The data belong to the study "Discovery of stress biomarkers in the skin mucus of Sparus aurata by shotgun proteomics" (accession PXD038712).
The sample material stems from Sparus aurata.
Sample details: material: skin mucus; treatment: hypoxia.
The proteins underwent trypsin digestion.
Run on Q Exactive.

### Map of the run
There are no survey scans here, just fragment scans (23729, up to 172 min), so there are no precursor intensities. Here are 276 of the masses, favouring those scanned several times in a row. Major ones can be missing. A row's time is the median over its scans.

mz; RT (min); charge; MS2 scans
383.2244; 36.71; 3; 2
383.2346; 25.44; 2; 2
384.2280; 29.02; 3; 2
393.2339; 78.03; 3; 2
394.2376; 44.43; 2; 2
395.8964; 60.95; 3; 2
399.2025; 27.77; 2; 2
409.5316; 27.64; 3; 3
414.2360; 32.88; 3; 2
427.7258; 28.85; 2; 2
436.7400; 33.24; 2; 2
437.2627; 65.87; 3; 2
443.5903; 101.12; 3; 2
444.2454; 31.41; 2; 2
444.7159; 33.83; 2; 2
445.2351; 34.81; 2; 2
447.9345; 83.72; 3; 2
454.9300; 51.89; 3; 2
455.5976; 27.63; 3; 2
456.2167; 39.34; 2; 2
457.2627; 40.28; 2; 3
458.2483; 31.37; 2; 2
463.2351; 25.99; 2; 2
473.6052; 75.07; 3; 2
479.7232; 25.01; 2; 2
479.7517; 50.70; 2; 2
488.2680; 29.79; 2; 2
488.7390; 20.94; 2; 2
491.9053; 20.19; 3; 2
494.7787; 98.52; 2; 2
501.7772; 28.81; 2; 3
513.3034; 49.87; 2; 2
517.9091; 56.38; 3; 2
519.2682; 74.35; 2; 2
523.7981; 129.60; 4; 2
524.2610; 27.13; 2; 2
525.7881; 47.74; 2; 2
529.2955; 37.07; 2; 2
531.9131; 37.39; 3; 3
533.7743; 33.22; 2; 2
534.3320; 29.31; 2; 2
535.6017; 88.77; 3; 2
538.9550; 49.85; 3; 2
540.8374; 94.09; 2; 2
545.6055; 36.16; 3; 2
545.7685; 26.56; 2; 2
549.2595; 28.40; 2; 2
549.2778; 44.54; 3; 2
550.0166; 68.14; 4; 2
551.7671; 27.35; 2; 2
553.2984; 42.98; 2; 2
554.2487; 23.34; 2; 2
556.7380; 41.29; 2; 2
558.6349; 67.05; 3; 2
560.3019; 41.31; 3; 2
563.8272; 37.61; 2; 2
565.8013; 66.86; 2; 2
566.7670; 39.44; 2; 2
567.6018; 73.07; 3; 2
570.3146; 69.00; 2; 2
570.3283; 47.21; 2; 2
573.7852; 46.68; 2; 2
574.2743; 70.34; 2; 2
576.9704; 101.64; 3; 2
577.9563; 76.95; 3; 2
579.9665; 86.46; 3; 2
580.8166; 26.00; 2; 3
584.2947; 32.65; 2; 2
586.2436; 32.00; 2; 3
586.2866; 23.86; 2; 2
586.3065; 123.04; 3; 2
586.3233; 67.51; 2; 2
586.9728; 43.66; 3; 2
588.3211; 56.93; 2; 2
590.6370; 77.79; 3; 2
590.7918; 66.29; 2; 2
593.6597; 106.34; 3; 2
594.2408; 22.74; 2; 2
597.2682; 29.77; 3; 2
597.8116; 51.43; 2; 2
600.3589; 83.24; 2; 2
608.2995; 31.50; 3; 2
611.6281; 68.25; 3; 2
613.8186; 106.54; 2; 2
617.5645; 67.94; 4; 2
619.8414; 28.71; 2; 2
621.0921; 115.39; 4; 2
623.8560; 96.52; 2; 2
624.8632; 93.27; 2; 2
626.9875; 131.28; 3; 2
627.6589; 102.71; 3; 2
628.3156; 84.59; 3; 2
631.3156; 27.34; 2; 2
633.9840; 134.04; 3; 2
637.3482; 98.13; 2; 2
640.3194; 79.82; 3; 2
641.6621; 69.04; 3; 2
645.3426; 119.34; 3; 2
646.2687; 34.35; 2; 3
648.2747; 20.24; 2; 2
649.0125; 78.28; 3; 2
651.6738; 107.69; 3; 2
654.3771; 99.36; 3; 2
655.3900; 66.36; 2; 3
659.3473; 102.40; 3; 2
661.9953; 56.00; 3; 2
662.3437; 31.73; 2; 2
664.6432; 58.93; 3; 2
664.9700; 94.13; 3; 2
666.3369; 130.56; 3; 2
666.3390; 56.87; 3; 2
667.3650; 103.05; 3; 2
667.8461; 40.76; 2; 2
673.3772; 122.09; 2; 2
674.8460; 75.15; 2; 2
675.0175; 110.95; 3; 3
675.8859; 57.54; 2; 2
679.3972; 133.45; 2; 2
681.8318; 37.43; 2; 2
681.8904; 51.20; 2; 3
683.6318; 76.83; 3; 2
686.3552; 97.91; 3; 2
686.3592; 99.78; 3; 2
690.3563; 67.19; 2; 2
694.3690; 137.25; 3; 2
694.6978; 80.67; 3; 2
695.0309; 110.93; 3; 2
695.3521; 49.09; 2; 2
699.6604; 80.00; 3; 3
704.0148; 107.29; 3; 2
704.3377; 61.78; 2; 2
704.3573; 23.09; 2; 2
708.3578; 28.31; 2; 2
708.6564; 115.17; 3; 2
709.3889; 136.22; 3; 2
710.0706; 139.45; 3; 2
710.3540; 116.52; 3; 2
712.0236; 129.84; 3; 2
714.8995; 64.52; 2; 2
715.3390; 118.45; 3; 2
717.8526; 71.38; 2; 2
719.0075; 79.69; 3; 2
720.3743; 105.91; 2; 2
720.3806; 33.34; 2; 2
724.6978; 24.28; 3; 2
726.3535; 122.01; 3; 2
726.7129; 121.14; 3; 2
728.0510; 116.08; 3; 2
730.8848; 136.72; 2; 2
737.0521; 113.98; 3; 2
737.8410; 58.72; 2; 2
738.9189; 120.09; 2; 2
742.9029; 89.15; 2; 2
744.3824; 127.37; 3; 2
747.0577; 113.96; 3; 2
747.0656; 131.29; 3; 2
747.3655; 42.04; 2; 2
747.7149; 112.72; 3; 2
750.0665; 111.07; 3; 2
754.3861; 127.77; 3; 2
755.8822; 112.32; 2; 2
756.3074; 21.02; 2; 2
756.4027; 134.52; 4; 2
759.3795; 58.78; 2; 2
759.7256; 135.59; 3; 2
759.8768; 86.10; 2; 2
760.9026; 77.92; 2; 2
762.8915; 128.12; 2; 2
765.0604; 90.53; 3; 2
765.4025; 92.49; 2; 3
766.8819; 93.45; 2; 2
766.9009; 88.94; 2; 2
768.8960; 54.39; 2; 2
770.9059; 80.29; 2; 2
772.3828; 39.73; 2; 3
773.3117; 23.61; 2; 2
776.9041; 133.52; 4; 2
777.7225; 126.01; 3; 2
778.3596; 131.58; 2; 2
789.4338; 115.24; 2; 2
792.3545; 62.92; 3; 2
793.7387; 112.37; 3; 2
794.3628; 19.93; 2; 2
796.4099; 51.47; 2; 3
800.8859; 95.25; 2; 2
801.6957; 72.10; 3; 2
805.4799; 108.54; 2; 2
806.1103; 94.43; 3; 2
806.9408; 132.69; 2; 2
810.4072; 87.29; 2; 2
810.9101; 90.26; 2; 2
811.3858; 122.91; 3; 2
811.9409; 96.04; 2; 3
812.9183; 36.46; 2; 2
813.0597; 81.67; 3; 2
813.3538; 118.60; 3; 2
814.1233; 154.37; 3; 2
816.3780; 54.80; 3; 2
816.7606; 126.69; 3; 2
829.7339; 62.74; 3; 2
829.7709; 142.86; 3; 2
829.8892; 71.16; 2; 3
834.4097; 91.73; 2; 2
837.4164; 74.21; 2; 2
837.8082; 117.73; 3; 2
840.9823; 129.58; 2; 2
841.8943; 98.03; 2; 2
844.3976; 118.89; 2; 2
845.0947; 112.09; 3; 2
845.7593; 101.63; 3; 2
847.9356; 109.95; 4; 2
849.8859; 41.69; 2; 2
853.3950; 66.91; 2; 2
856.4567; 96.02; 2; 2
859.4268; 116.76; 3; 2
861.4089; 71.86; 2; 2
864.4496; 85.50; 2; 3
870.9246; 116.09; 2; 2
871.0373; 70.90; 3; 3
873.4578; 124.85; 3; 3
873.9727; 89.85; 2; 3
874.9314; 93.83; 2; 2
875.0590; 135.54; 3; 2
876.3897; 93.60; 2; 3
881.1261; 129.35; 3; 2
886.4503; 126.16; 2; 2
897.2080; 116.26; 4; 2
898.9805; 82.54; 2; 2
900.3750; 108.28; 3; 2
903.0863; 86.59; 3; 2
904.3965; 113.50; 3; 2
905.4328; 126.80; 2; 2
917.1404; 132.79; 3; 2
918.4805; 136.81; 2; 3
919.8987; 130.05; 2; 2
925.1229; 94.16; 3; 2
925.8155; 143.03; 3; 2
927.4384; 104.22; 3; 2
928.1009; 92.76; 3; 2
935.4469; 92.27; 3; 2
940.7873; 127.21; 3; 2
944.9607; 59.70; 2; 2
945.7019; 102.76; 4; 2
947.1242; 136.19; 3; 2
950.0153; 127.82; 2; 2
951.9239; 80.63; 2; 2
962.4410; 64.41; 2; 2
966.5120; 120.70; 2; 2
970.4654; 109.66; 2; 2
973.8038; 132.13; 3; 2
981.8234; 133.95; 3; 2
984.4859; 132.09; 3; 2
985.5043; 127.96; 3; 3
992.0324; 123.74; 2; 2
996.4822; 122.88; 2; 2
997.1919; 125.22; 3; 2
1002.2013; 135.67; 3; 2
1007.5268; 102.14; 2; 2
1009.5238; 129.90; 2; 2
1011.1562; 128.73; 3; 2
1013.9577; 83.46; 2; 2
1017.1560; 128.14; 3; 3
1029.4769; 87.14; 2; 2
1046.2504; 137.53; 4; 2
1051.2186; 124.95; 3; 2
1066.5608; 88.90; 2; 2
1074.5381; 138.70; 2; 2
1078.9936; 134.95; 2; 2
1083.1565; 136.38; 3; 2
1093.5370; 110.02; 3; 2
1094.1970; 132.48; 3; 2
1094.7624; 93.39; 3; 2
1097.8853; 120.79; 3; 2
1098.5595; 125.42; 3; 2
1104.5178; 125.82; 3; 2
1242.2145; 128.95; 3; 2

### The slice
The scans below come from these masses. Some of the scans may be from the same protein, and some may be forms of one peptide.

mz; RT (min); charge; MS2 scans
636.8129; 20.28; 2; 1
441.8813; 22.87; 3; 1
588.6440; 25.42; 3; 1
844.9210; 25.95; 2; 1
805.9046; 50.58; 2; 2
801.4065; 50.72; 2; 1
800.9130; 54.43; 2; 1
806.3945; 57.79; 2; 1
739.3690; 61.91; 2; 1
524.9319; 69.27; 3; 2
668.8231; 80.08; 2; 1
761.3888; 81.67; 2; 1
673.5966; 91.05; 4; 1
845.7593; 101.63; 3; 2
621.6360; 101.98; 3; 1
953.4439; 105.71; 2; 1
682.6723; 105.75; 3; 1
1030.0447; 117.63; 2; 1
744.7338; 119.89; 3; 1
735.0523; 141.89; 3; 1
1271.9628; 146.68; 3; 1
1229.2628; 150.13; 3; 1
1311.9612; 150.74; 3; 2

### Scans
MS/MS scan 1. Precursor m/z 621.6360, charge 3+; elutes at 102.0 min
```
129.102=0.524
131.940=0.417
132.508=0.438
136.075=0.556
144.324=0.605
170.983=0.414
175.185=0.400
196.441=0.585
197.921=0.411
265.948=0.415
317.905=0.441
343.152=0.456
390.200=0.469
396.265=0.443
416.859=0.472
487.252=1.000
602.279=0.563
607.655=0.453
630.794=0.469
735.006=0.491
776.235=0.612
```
Rank 1: NSPQTAAMLFTVDPDAGK, tentative, 60%
Protein: Alanine--tRNA ligase (AARS, A0A671VHR4), if the peptide is right
Fragment matches:
y5: 487.252
y6: 602.279
y1-H2O: 129.102
y4: 390.200

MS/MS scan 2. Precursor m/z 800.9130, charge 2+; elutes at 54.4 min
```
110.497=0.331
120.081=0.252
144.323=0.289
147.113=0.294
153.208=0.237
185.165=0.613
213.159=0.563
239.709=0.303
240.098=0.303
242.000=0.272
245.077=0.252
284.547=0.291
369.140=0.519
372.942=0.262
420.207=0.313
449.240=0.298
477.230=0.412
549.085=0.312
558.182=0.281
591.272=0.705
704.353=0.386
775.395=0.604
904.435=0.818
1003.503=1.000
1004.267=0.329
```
Rank 1: VLQQEVEAINGSADK, firm, 99%
Protein: Tripartite motif-containing protein 16-like (A0A671UNS8)
Fragment matches:
y10: 1003.503
y9: 904.435
y6: 591.272
a2: 185.165
y8: 775.395
b2: 213.159
y5: 477.230
y7: 704.353
y4: 420.207
y1: 147.113

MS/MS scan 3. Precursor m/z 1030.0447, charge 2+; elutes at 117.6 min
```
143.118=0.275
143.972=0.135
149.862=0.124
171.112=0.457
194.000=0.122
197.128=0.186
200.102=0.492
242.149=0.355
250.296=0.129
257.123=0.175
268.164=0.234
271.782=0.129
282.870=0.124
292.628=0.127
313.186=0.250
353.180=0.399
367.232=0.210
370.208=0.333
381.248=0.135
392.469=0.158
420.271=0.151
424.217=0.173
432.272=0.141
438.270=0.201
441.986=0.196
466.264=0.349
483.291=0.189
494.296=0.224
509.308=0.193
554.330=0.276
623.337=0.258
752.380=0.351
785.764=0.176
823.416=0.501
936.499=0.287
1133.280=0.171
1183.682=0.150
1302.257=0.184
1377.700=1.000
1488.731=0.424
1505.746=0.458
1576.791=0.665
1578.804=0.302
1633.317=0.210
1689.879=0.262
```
Rank 1: GLAQLAQGQQQLAEESFLK, firm, 99%
Protein: SKI3 subunit of superkiller complex (SKIC3, A0A671Y6Z5)
Fragment matches:
y12: 1377.700
y14: 1576.791
y7: 823.416
AQ internal: 200.102
y13: 1505.746
b2: 171.112
y13-NH3: 1488.731
b4-NH3: 353.180
b3: 242.149
y6: 752.380
b5-NH3: 466.264
b4: 370.208
y8: 936.499
b6: 554.330
a2: 143.118
y15: 1689.879
y5: 623.337
LAQ internal: 313.186
y4: 494.296
b5: 483.291
QQ internal: 257.123

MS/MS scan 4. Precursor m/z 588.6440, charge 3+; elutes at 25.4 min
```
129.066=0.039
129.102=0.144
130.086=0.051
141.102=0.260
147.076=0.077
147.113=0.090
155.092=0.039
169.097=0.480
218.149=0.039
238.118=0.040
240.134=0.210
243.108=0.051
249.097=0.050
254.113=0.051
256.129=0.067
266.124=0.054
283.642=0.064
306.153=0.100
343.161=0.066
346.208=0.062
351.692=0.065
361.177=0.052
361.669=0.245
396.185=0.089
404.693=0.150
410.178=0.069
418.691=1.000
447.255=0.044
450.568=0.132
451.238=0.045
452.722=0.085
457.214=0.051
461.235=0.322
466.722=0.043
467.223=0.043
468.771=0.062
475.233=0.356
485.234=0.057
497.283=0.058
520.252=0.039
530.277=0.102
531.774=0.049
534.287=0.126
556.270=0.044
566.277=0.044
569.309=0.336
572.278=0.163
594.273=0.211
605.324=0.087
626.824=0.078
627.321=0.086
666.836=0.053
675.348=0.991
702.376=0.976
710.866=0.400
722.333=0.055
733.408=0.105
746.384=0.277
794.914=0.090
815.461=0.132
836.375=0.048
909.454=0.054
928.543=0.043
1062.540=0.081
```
Rank 1: DGRGAHQNIIPASTGAAK, firm, 99%
Protein: Glyceraldehyde-3-phosphate dehydrogenase (GAPDHS, A0A671WFH9)
Fragment matches:
b8++: 418.691
y8: 702.376
PA internal: 169.097
b9++: 475.233
PA-CO internal: 141.102
b7++: 361.669
b6: 594.273
y1-H2O: 129.102
y9: 815.461
y6: 534.287
y1: 147.113
y7: 605.324
b10: 1062.540
b8-NH3++: 410.178
PAS internal: 256.129
y8++: 351.692
y4: 346.208
PASTGA internal: 485.234
b7: 722.333
HQ internal: 266.124
y1-NH3: 130.086
QN internal: 243.108
b5: 457.214
b10++: 531.774
b8: 836.375
a6: 566.277
y5: 447.255
y10: 928.543
b9-NH3++: 466.722
b9-NH3++ iso1: 467.223
PAS-H2O internal: 238.118
GA internal: 129.066
y2: 218.149

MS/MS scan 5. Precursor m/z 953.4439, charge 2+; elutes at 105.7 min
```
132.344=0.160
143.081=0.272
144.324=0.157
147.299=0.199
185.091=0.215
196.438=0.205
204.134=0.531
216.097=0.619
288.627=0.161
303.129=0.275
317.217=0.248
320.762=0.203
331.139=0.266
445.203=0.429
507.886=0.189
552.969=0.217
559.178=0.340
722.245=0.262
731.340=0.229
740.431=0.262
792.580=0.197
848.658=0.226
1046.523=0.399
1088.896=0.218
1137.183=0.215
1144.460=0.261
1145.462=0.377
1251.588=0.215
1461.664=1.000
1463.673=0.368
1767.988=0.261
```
Rank 1: AASQSPDC(cam)GEYYFLLGK, good, 90%
Protein: SKI3 subunit of superkiller complex (SKIC3, A0A671Y6Z5)
Fragment matches:
y12: 1461.664
y2: 204.134
b5: 445.203
PDC(cam)GE internal: 559.178
SQS internal: 303.129
b2: 143.081
PDC(cam)GEY internal: 722.245
y6: 740.431
y3: 317.217
y12++: 731.340

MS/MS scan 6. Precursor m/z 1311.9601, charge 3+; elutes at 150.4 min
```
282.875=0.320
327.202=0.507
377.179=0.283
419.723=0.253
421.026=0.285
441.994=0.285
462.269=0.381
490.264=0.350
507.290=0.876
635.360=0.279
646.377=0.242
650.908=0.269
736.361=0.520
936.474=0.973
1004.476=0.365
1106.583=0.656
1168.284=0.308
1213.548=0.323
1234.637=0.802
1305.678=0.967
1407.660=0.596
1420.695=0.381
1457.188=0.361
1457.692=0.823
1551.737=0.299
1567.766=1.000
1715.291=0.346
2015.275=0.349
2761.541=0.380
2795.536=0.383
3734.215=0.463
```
Rank 1: GVLGYTEDSVVSSDFIGDTHSSIFDAGAGISLNDNFVK, good, 90%
Protein: Glyceraldehyde-3-phosphate dehydrogenase (GAPDHS, A0A671WFH9)
Fragment matches:
y15: 1567.766
y8: 936.474
y13: 1305.678
y4: 507.290
y28++ iso1: 1457.692
y12: 1234.637
y10: 1106.583
y27++: 1407.660
y6: 736.361
b4: 327.202
a5: 462.269
y14: 1420.695
y28++: 1457.188
b5: 490.264

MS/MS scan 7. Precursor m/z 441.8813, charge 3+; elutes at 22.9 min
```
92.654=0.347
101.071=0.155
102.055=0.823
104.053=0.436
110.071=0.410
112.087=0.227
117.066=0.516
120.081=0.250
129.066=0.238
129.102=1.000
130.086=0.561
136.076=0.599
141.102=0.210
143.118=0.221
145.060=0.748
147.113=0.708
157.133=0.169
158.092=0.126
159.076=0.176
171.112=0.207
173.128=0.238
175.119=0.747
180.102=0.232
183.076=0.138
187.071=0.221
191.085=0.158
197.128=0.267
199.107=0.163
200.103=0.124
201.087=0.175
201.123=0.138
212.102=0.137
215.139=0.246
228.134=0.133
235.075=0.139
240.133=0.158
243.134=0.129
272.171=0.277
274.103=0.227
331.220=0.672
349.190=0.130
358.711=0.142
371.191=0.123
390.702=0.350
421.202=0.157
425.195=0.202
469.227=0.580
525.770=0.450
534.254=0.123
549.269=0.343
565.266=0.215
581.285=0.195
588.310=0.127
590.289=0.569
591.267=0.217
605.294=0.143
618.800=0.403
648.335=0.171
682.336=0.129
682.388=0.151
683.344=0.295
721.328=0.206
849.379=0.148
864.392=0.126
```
Rank 1: SGELAQEYDRR, firm, 99%
Protein: Structural maintenance of chromosomes protein (SMC1A, A0A671XB76)
Fragment matches:
imm. E: 102.055
b2: 145.060
y1: 175.119
y2: 331.220
imm. Y: 136.076
y7++: 469.227
y9++: 590.289
a2: 117.066
y8++: 525.770
y10++: 618.800
b3: 274.103
imm. R-NH3: 112.087
y5-NH3: 721.328
y6-NH3++: 425.195
y9-H2O++: 581.285
imm. Q: 101.071
y6-NH3: 849.379
y1-NH3: 158.092
GELA internal: 371.191

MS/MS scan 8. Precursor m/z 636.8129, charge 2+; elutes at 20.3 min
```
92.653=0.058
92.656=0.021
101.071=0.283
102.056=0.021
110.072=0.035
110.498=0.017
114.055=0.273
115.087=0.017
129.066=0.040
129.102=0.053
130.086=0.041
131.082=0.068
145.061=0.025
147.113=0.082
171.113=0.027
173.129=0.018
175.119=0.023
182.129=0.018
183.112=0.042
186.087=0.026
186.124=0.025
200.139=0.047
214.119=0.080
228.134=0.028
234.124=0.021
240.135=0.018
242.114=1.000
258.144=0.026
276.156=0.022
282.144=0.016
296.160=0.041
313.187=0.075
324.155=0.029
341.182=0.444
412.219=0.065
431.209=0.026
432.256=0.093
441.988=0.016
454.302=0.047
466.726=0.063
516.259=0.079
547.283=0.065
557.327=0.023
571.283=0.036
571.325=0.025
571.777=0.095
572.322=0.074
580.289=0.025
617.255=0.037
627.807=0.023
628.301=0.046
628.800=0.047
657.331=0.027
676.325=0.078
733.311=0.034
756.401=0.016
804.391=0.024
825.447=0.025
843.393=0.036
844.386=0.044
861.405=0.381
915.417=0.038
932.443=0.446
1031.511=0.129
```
Rank 1: GSPVSVDAANNNK, good, 90%
Protein: DDHD domain containing 1 (DDHD1, A0A671V1C6)
Fragment matches:
b3: 242.114
y9: 932.443
b4: 341.182
y10: 1031.511
y1: 147.113
a3: 214.119
y10++: 516.259
a4: 313.187
y9++: 466.726
y1-H2O: 129.102
prec-NH3++ iso1: 628.800
prec-NH3++: 628.301
y1-NH3: 130.086
y9-NH3: 915.417
AN internal: 186.087
b2: 145.061
prec-H2O++: 627.807

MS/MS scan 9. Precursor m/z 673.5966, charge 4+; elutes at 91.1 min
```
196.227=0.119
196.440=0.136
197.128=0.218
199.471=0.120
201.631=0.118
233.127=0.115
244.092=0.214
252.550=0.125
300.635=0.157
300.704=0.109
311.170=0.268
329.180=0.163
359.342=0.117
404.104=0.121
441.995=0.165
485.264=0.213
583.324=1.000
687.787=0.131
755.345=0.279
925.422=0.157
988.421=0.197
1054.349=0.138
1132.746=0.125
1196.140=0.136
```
Rank 1: FNDQHIPDSPYLVPVVAPANDARR, tentative, 60%
Protein: Filamin B (FLNB, A0A671XU40), if the peptide is right
Fragment matches:
y11++: 583.324
b6: 755.345
y9++: 485.264
y3++: 201.631

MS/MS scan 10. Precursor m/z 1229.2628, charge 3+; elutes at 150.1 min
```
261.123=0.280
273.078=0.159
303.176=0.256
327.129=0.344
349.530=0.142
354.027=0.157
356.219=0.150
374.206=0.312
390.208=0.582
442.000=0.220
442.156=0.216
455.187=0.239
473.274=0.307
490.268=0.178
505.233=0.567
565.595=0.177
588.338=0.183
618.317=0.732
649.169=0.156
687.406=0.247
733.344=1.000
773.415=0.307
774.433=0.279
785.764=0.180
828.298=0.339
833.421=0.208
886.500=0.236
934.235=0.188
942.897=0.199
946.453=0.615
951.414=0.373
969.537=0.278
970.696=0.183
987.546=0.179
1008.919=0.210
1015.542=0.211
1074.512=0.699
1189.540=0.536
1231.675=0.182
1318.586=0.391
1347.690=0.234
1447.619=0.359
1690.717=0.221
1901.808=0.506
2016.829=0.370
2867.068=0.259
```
Rank 1: TLPYLVSNVIELLDVDPNDQEEDGANVDLDSQR, firm, 99%
Protein: Proteasome 26S subunit, ATPase 3 (PSMC3, A0A671U207)
Fragment matches:
y6: 733.344
y5: 618.317
y10: 1074.512
y8: 946.453
y3: 390.208
y4: 505.233
y11: 1189.540
y17: 1901.808
y12: 1318.586
y17++: 951.414
y18: 2016.829
y13: 1447.619
DPN internal: 327.129
LPY internal: 374.206
PYLV internal: 473.274
PY internal: 261.123
b7: 774.433
b9-H2O: 969.537
y2: 303.176
b6: 687.406
PNDQ internal: 455.187
y15: 1690.717
DPND internal: 442.156
y18++: 1008.919
y17-NH3++: 942.897
b5: 588.338
b9: 987.546
IEL internal: 356.219

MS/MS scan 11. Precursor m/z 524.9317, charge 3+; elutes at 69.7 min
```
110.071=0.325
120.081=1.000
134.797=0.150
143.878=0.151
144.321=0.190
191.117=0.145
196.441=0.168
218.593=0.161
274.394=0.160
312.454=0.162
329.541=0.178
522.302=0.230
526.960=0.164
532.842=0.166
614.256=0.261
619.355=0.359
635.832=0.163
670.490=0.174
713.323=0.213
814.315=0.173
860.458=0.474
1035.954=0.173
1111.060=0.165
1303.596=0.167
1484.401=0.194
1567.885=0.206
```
Rank 1: FAEEHVPGSPFTVR, good, 90%
Protein: Filamin B (FLNB, A0A671XU40)
Fragment matches:
imm. F: 120.081
y8: 860.458
y5: 619.355
imm. H: 110.071
b5: 614.256
y4: 522.302
b6: 713.323
a2: 191.117

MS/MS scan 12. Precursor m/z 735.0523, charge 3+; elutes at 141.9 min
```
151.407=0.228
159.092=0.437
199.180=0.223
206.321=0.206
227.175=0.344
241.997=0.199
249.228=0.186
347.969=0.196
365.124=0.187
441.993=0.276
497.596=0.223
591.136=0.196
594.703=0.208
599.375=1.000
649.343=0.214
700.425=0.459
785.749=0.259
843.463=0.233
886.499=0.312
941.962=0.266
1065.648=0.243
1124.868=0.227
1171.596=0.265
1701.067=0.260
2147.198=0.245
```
Rank 1: LLFVHSAEGSEFWTPLLEK, tentative, 60%
Protein: calpain-2 (LOC115597148, A0A671YNN8), if the peptide is right
Fragment matches:
y5: 599.375
y6: 700.425
imm. W: 159.092
b2: 227.175
y7: 886.499
a2: 199.180

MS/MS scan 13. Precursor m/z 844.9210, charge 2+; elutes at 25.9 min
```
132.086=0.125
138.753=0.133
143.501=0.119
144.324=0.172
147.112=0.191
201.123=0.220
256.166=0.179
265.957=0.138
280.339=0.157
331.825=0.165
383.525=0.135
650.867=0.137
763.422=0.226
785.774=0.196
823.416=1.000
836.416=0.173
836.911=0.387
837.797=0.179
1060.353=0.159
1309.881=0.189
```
Rank 1: no peptide assigned

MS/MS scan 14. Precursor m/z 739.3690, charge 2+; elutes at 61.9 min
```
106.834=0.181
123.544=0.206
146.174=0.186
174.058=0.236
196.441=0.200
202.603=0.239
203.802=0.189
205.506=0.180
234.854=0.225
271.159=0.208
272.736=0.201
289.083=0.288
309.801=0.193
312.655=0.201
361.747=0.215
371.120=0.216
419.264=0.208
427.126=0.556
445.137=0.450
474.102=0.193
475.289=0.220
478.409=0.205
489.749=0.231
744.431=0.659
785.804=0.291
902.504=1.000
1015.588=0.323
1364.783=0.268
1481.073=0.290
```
Rank 1: (ac)-MDSSLSAAQIREK, good, 90%
Protein: Alanine--tRNA ligase (AARS, A0A671VHR4)
Fragment matches:
y8: 902.504
y6: 744.431
b4-H2O: 445.137
y9: 1015.588
b2: 289.083
b1: 174.058

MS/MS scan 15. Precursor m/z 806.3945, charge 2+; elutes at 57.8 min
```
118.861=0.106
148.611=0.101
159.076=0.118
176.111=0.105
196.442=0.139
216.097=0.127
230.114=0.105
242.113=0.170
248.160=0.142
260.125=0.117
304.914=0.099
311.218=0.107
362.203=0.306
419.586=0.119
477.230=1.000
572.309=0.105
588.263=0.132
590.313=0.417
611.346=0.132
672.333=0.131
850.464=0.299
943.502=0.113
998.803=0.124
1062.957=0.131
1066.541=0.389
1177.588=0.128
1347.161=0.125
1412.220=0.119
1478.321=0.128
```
Rank 1: GTTGTQSEFIIN(deam)NTK, good, 85%; or GTTGTQSEFIINN(deam)TK, speculative, 10%
These differ only in where the modification sits.
Protein: Filamin B (FLNB, A0A671XU40)
Fragment matches (best match):
y4: 477.230
y5: 590.313
y9: 1066.541
y3: 362.203
y7: 850.464
b3-H2O: 242.113
y2: 248.160
QS internal: 216.097
b2: 159.076
b3: 260.125
y5-H2O: 572.309
TQ internal: 230.114

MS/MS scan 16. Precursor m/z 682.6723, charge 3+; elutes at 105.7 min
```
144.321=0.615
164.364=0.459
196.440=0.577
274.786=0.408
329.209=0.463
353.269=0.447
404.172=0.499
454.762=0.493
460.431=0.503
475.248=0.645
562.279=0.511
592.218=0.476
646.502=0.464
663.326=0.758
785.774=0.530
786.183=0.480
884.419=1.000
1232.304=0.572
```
Rank 1: IPAIDMQDVTAEVTSPSGSK, tentative, 60%
Protein: Filamin B (FLNB, A0A671XU40), if the peptide is right
Fragment matches:
b8: 884.419
y7: 663.326
y5: 475.248
y6: 562.279

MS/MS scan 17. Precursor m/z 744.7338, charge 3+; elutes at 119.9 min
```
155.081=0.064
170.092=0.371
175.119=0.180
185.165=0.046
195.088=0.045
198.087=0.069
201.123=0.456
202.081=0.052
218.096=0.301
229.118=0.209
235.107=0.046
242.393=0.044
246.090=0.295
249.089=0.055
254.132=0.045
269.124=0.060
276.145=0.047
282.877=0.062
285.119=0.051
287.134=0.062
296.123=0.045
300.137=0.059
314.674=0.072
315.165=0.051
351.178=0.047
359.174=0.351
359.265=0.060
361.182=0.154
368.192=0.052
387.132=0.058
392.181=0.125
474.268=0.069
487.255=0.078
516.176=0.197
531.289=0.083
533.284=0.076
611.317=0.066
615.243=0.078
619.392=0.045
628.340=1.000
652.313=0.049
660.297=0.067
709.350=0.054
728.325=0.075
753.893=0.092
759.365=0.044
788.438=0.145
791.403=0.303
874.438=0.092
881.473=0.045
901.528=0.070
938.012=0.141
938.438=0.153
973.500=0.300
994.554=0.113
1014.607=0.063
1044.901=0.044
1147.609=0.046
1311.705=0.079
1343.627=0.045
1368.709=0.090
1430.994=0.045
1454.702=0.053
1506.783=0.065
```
Rank 1: NMLLVGVHGPQIPC(cam)EEVLVK, good, 90%
Protein: Filamin B (FLNB, A0A671XU40)
Fragment matches:
b3: 359.174
a2: 218.096
y8: 973.500
b2: 246.090
PC(cam)EE internal: 516.176
y12: 1368.709
y11: 1311.705
PC(cam)EEV internal: 615.243
y8++: 487.255
PC(cam)EEVL internal: 728.325
b6-NH3: 611.317
y3: 359.265
PC(cam)E internal: 387.132
GVHG internal: 351.178
Probably mixed in: DLYANTVLSGGTTM(ox)YPGIADR, 3+, precursor 744.36. Ions: y1 175.119, b2 229.118, y3 361.182, b3 392.181, y4 474.268, y5 531.289, y6 628.340, y7 791.403, y8 938.438

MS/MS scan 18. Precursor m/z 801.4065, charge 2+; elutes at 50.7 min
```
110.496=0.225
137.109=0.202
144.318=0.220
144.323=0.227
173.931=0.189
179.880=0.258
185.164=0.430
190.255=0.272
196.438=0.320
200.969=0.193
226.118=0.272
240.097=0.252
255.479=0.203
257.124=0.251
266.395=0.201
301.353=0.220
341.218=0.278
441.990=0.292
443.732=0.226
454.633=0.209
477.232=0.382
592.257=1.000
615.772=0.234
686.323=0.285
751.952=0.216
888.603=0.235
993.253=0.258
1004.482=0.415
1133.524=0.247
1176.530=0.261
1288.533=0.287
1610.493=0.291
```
Against scan 2, this peptide measures about 0.99 Da heavier. Recurring here: scan 2's y5. Shifted by that mass: scan 2's y6 to 592.257, y10 to 1004.482.
Rank 1: VLQQEVEAIN(deam)GSADK, fair, 80%
Protein: Tripartite motif-containing protein 16-like (A0A671UNS8), if the peptide is right
Fragment matches:
y6: 592.257
a2: 185.164
y10: 1004.482
y5: 477.232
y13-H2O++: 686.323
b3: 341.218
y11: 1133.524

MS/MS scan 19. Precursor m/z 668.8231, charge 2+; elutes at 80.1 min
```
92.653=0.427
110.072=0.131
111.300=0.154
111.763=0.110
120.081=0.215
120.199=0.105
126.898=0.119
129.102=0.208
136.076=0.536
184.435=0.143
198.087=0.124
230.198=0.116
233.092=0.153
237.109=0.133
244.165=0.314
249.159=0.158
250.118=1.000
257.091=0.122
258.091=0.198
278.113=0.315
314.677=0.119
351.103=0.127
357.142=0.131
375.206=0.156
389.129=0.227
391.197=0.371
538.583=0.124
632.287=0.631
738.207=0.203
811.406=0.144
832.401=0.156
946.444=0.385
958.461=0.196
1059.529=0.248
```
Rank 1: NYINSLPC(cam)MPK, firm, 99%
Protein: mitogen-activated protein kinase (mapk14b, A0A671WKI9)
Fragment matches:
a2: 250.118
y5: 632.287
imm. Y: 136.076
y8: 946.444
b3: 391.197
b2: 278.113
y2: 244.165
y9: 1059.529
PC(cam)M internal: 389.129
y1-H2O: 129.102
PC(cam) internal: 258.091
y7: 832.401
y3: 375.206

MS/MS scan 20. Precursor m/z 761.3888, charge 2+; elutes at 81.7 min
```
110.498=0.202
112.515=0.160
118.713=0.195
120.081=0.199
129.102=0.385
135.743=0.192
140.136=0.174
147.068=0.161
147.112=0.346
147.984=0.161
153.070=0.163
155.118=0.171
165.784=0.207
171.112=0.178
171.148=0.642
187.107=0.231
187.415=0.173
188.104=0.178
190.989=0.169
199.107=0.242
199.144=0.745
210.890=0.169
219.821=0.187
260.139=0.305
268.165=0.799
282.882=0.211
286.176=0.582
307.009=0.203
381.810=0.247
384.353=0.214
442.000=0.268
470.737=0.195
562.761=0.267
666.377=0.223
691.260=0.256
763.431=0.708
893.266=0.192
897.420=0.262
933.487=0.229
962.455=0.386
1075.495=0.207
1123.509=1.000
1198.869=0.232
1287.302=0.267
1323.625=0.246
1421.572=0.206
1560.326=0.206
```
Rank 1: VVSLPEYSEELEK, good, 90%
Protein: Structural maintenance of chromosomes protein (SMC1A, A0A671XB76)
Fragment matches:
y9: 1123.509
b3-H2O: 268.165
b2: 199.144
a2: 171.148
b3: 286.176
y1-H2O: 129.102
y1: 147.112
y7: 897.420
y11: 1323.625

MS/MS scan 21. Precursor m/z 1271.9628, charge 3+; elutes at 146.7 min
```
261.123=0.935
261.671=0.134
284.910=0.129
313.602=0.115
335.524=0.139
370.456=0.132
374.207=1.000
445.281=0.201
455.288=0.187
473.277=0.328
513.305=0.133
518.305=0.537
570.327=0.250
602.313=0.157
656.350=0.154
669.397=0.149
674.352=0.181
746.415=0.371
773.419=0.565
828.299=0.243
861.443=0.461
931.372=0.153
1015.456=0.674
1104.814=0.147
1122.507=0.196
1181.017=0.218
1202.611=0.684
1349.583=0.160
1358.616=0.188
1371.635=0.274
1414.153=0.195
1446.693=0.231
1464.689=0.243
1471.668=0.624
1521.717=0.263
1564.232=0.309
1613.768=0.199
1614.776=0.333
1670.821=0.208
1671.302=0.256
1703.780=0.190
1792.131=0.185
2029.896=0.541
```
Relative to scan 10, the neutral mass is about 128.10 Da heavier. Moved by the same mass: that scan's y3 to 518.305 (y4 here), y5 to 746.415 (y6 here), y6 to 861.443 (y7 here), y10 to 1202.611 (y11 here), y12 to 1446.693 (y13 here).
Rank 1: TLPYLVSNVIELLDVDPNDQEEDGANVDLDSQRK, good, 90%
Protein: Proteasome 26S subunit, ATPase 3 (PSMC3, A0A671U207)
Fragment matches:
LPY internal: 374.207
y11: 1202.611
y18++: 1015.456
y18: 2029.896
y4: 518.305
y7: 861.443
y6: 746.415
PYLV internal: 473.277
y28++: 1564.232
b5-H2O: 570.327
y13: 1446.693
y29++: 1613.768
y20++: 1122.507
y25++: 1414.153
y15: 1703.780
VIEL internal: 455.288
PYLVSN internal: 674.352
b6-H2O: 669.397

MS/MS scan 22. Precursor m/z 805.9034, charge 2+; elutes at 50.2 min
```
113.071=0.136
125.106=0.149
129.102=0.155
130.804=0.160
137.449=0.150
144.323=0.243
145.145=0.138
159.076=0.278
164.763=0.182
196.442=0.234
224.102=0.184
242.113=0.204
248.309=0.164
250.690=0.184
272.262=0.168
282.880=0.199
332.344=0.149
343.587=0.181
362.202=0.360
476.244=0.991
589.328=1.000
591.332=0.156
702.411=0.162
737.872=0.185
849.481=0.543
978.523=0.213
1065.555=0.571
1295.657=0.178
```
Relative to scan 15, the neutral mass is about 0.98 Da lighter. Shared peaks include scan 15's b2 and y3. Moved by the same mass: scan 15's y4 to 476.244, y5 to 589.328, y7 to 849.481, y9 to 1065.555.
Rank 1: GTTGTQSEFIINNTK, firm, 99%
Protein: Filamin B (FLNB, A0A671XU40)
Fragment matches:
y5: 589.328
y4: 476.244
y9: 1065.555
y7: 849.481
y3: 362.202
b2: 159.076
y8: 978.523
b3-H2O: 242.113
y6: 702.411
y1-H2O: 129.102

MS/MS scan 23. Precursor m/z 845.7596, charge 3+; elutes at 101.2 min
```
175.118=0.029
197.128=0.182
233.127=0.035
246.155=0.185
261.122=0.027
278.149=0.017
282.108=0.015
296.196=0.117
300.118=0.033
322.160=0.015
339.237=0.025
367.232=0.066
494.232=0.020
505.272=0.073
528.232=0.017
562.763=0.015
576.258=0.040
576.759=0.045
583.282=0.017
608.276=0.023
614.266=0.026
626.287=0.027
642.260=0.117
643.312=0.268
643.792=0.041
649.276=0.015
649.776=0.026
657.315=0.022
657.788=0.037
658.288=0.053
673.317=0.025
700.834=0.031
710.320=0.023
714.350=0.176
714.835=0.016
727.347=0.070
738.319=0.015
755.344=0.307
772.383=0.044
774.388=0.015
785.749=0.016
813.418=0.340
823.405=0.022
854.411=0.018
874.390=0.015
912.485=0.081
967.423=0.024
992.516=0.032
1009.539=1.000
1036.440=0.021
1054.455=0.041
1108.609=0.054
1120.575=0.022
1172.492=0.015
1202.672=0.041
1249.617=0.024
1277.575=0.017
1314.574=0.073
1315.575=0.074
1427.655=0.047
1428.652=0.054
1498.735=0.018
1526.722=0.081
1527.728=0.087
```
Rank 1: FNDQHIPDSPYLVPVVAPANDAR, firm, 99%
Protein: Filamin B (FLNB, A0A671XU40)
Fragment matches:
y10: 1009.539
y8: 813.418
b6: 755.344
y6: 643.312
y2: 246.155
VP internal: 197.128
y7: 714.350
VPV internal: 296.196
b5: 642.260
b13 iso1: 1527.728
y9: 912.485
b13: 1526.722
b11 iso1: 1315.575
y10++: 505.272
b11: 1314.574
a6: 727.347
PVVA internal: 367.232
b12 iso1: 1428.652
y11: 1108.609
b11++ iso1: 658.288
b12: 1427.655
b10++ iso1: 576.759
b9: 1054.455
b10++: 576.258
b11++: 657.788
PY-CO internal: 233.127
PDS internal: 300.118
y10-NH3: 992.516
y1: 175.118
PY internal: 261.122
y6-NH3: 626.287
a5: 614.266
PDSPYL internal: 673.317
b8: 967.423
b9-H2O: 1036.440
DQHI internal: 494.232
a13: 1498.735
y6++: 322.160
b11-NH3++: 649.276
PDS-H2O internal: 282.108
b6-NH3: 738.319

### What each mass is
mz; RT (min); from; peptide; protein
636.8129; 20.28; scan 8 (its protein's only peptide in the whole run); GSPVSVDAANNNK; DDHD1 (rests on one peptide)
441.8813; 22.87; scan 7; SGELAQEYDRR; SMC1A
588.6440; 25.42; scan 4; DGRGAHQNIIPASTGAAK; GAPDHS
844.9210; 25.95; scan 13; not assigned; -
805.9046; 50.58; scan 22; GTTGTQSEFIINNTK; FLNB
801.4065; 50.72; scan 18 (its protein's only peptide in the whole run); VLQQEVEAIN(deam)GSADK (uncertain); Tripartite motif-containing protein 16-like (A0A671UNS8), if the peptide is right (rests on one peptide)
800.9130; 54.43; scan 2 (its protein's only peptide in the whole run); VLQQEVEAINGSADK; Tripartite motif-containing protein 16-like (A0A671UNS8) (rests on one peptide)
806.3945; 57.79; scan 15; GTTGTQSEFIIN(deam)NTK (site uncertain); FLNB
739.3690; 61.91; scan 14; (ac)-MDSSLSAAQIREK; AARS
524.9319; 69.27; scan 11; FAEEHVPGSPFTVR; FLNB
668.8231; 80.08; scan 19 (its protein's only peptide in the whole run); NYINSLPC(cam)MPK; mapk14b (rests on one peptide)
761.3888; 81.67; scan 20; VVSLPEYSEELEK; SMC1A
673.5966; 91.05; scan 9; FNDQHIPDSPYLVPVVAPANDARR (uncertain); FLNB, if the peptide is right
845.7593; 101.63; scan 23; FNDQHIPDSPYLVPVVAPANDAR; FLNB
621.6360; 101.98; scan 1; NSPQTAAMLFTVDPDAGK (uncertain); AARS, if the peptide is right
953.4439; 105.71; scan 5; AASQSPDC(cam)GEYYFLLGK; SKIC3
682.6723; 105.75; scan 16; IPAIDMQDVTAEVTSPSGSK (uncertain); FLNB, if the peptide is right
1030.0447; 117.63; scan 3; GLAQLAQGQQQLAEESFLK; SKIC3
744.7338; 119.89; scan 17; NMLLVGVHGPQIPC(cam)EEVLVK; FLNB
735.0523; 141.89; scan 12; LLFVHSAEGSEFWTPLLEK (uncertain); calpain-2 (A0A671YNN8), if the peptide is right
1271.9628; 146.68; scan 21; TLPYLVSNVIELLDVDPNDQEEDGANVDLDSQRK; PSMC3
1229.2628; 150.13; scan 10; TLPYLVSNVIELLDVDPNDQEEDGANVDLDSQR; PSMC3
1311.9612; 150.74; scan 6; GVLGYTEDSVVSSDFIGDTHSSIFDAGAGISLNDNFVK; GAPDHS

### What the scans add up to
- Scans 3 and 5: 2 peptides of SKI3 subunit of superkiller complex (SKIC3, A0A671Y6Z5). These scans cover residues 423-458 of its 1570 residues.
- Scans 4 and 6: 2 peptides of Glyceraldehyde-3-phosphate dehydrogenase (GAPDHS, A0A671WFH9). These scans cover residues 198-215 and 272-309 of its 335 residues.
- Scans 7 and 20: 2 peptides of Structural maintenance of chromosomes protein (SMC1A, A0A671XB76). These scans cover residues 111-123 and 161-171 of its 1231 residues.
- Scans 10 and 21: 2 peptides of Proteasome 26S subunit, ATPase 3 (PSMC3, A0A671U207). These scans cover residues 77-110 of its 431 residues.
- Scans 11, 15, 17, 22 and 23: 4 peptides of Filamin B (FLNB, A0A671XU40). These scans cover residues 2076-2089, 2267-2289, 2398-2412 and 2546-2565 of its 2605 residues. Scans 9 and 16 may belong here too.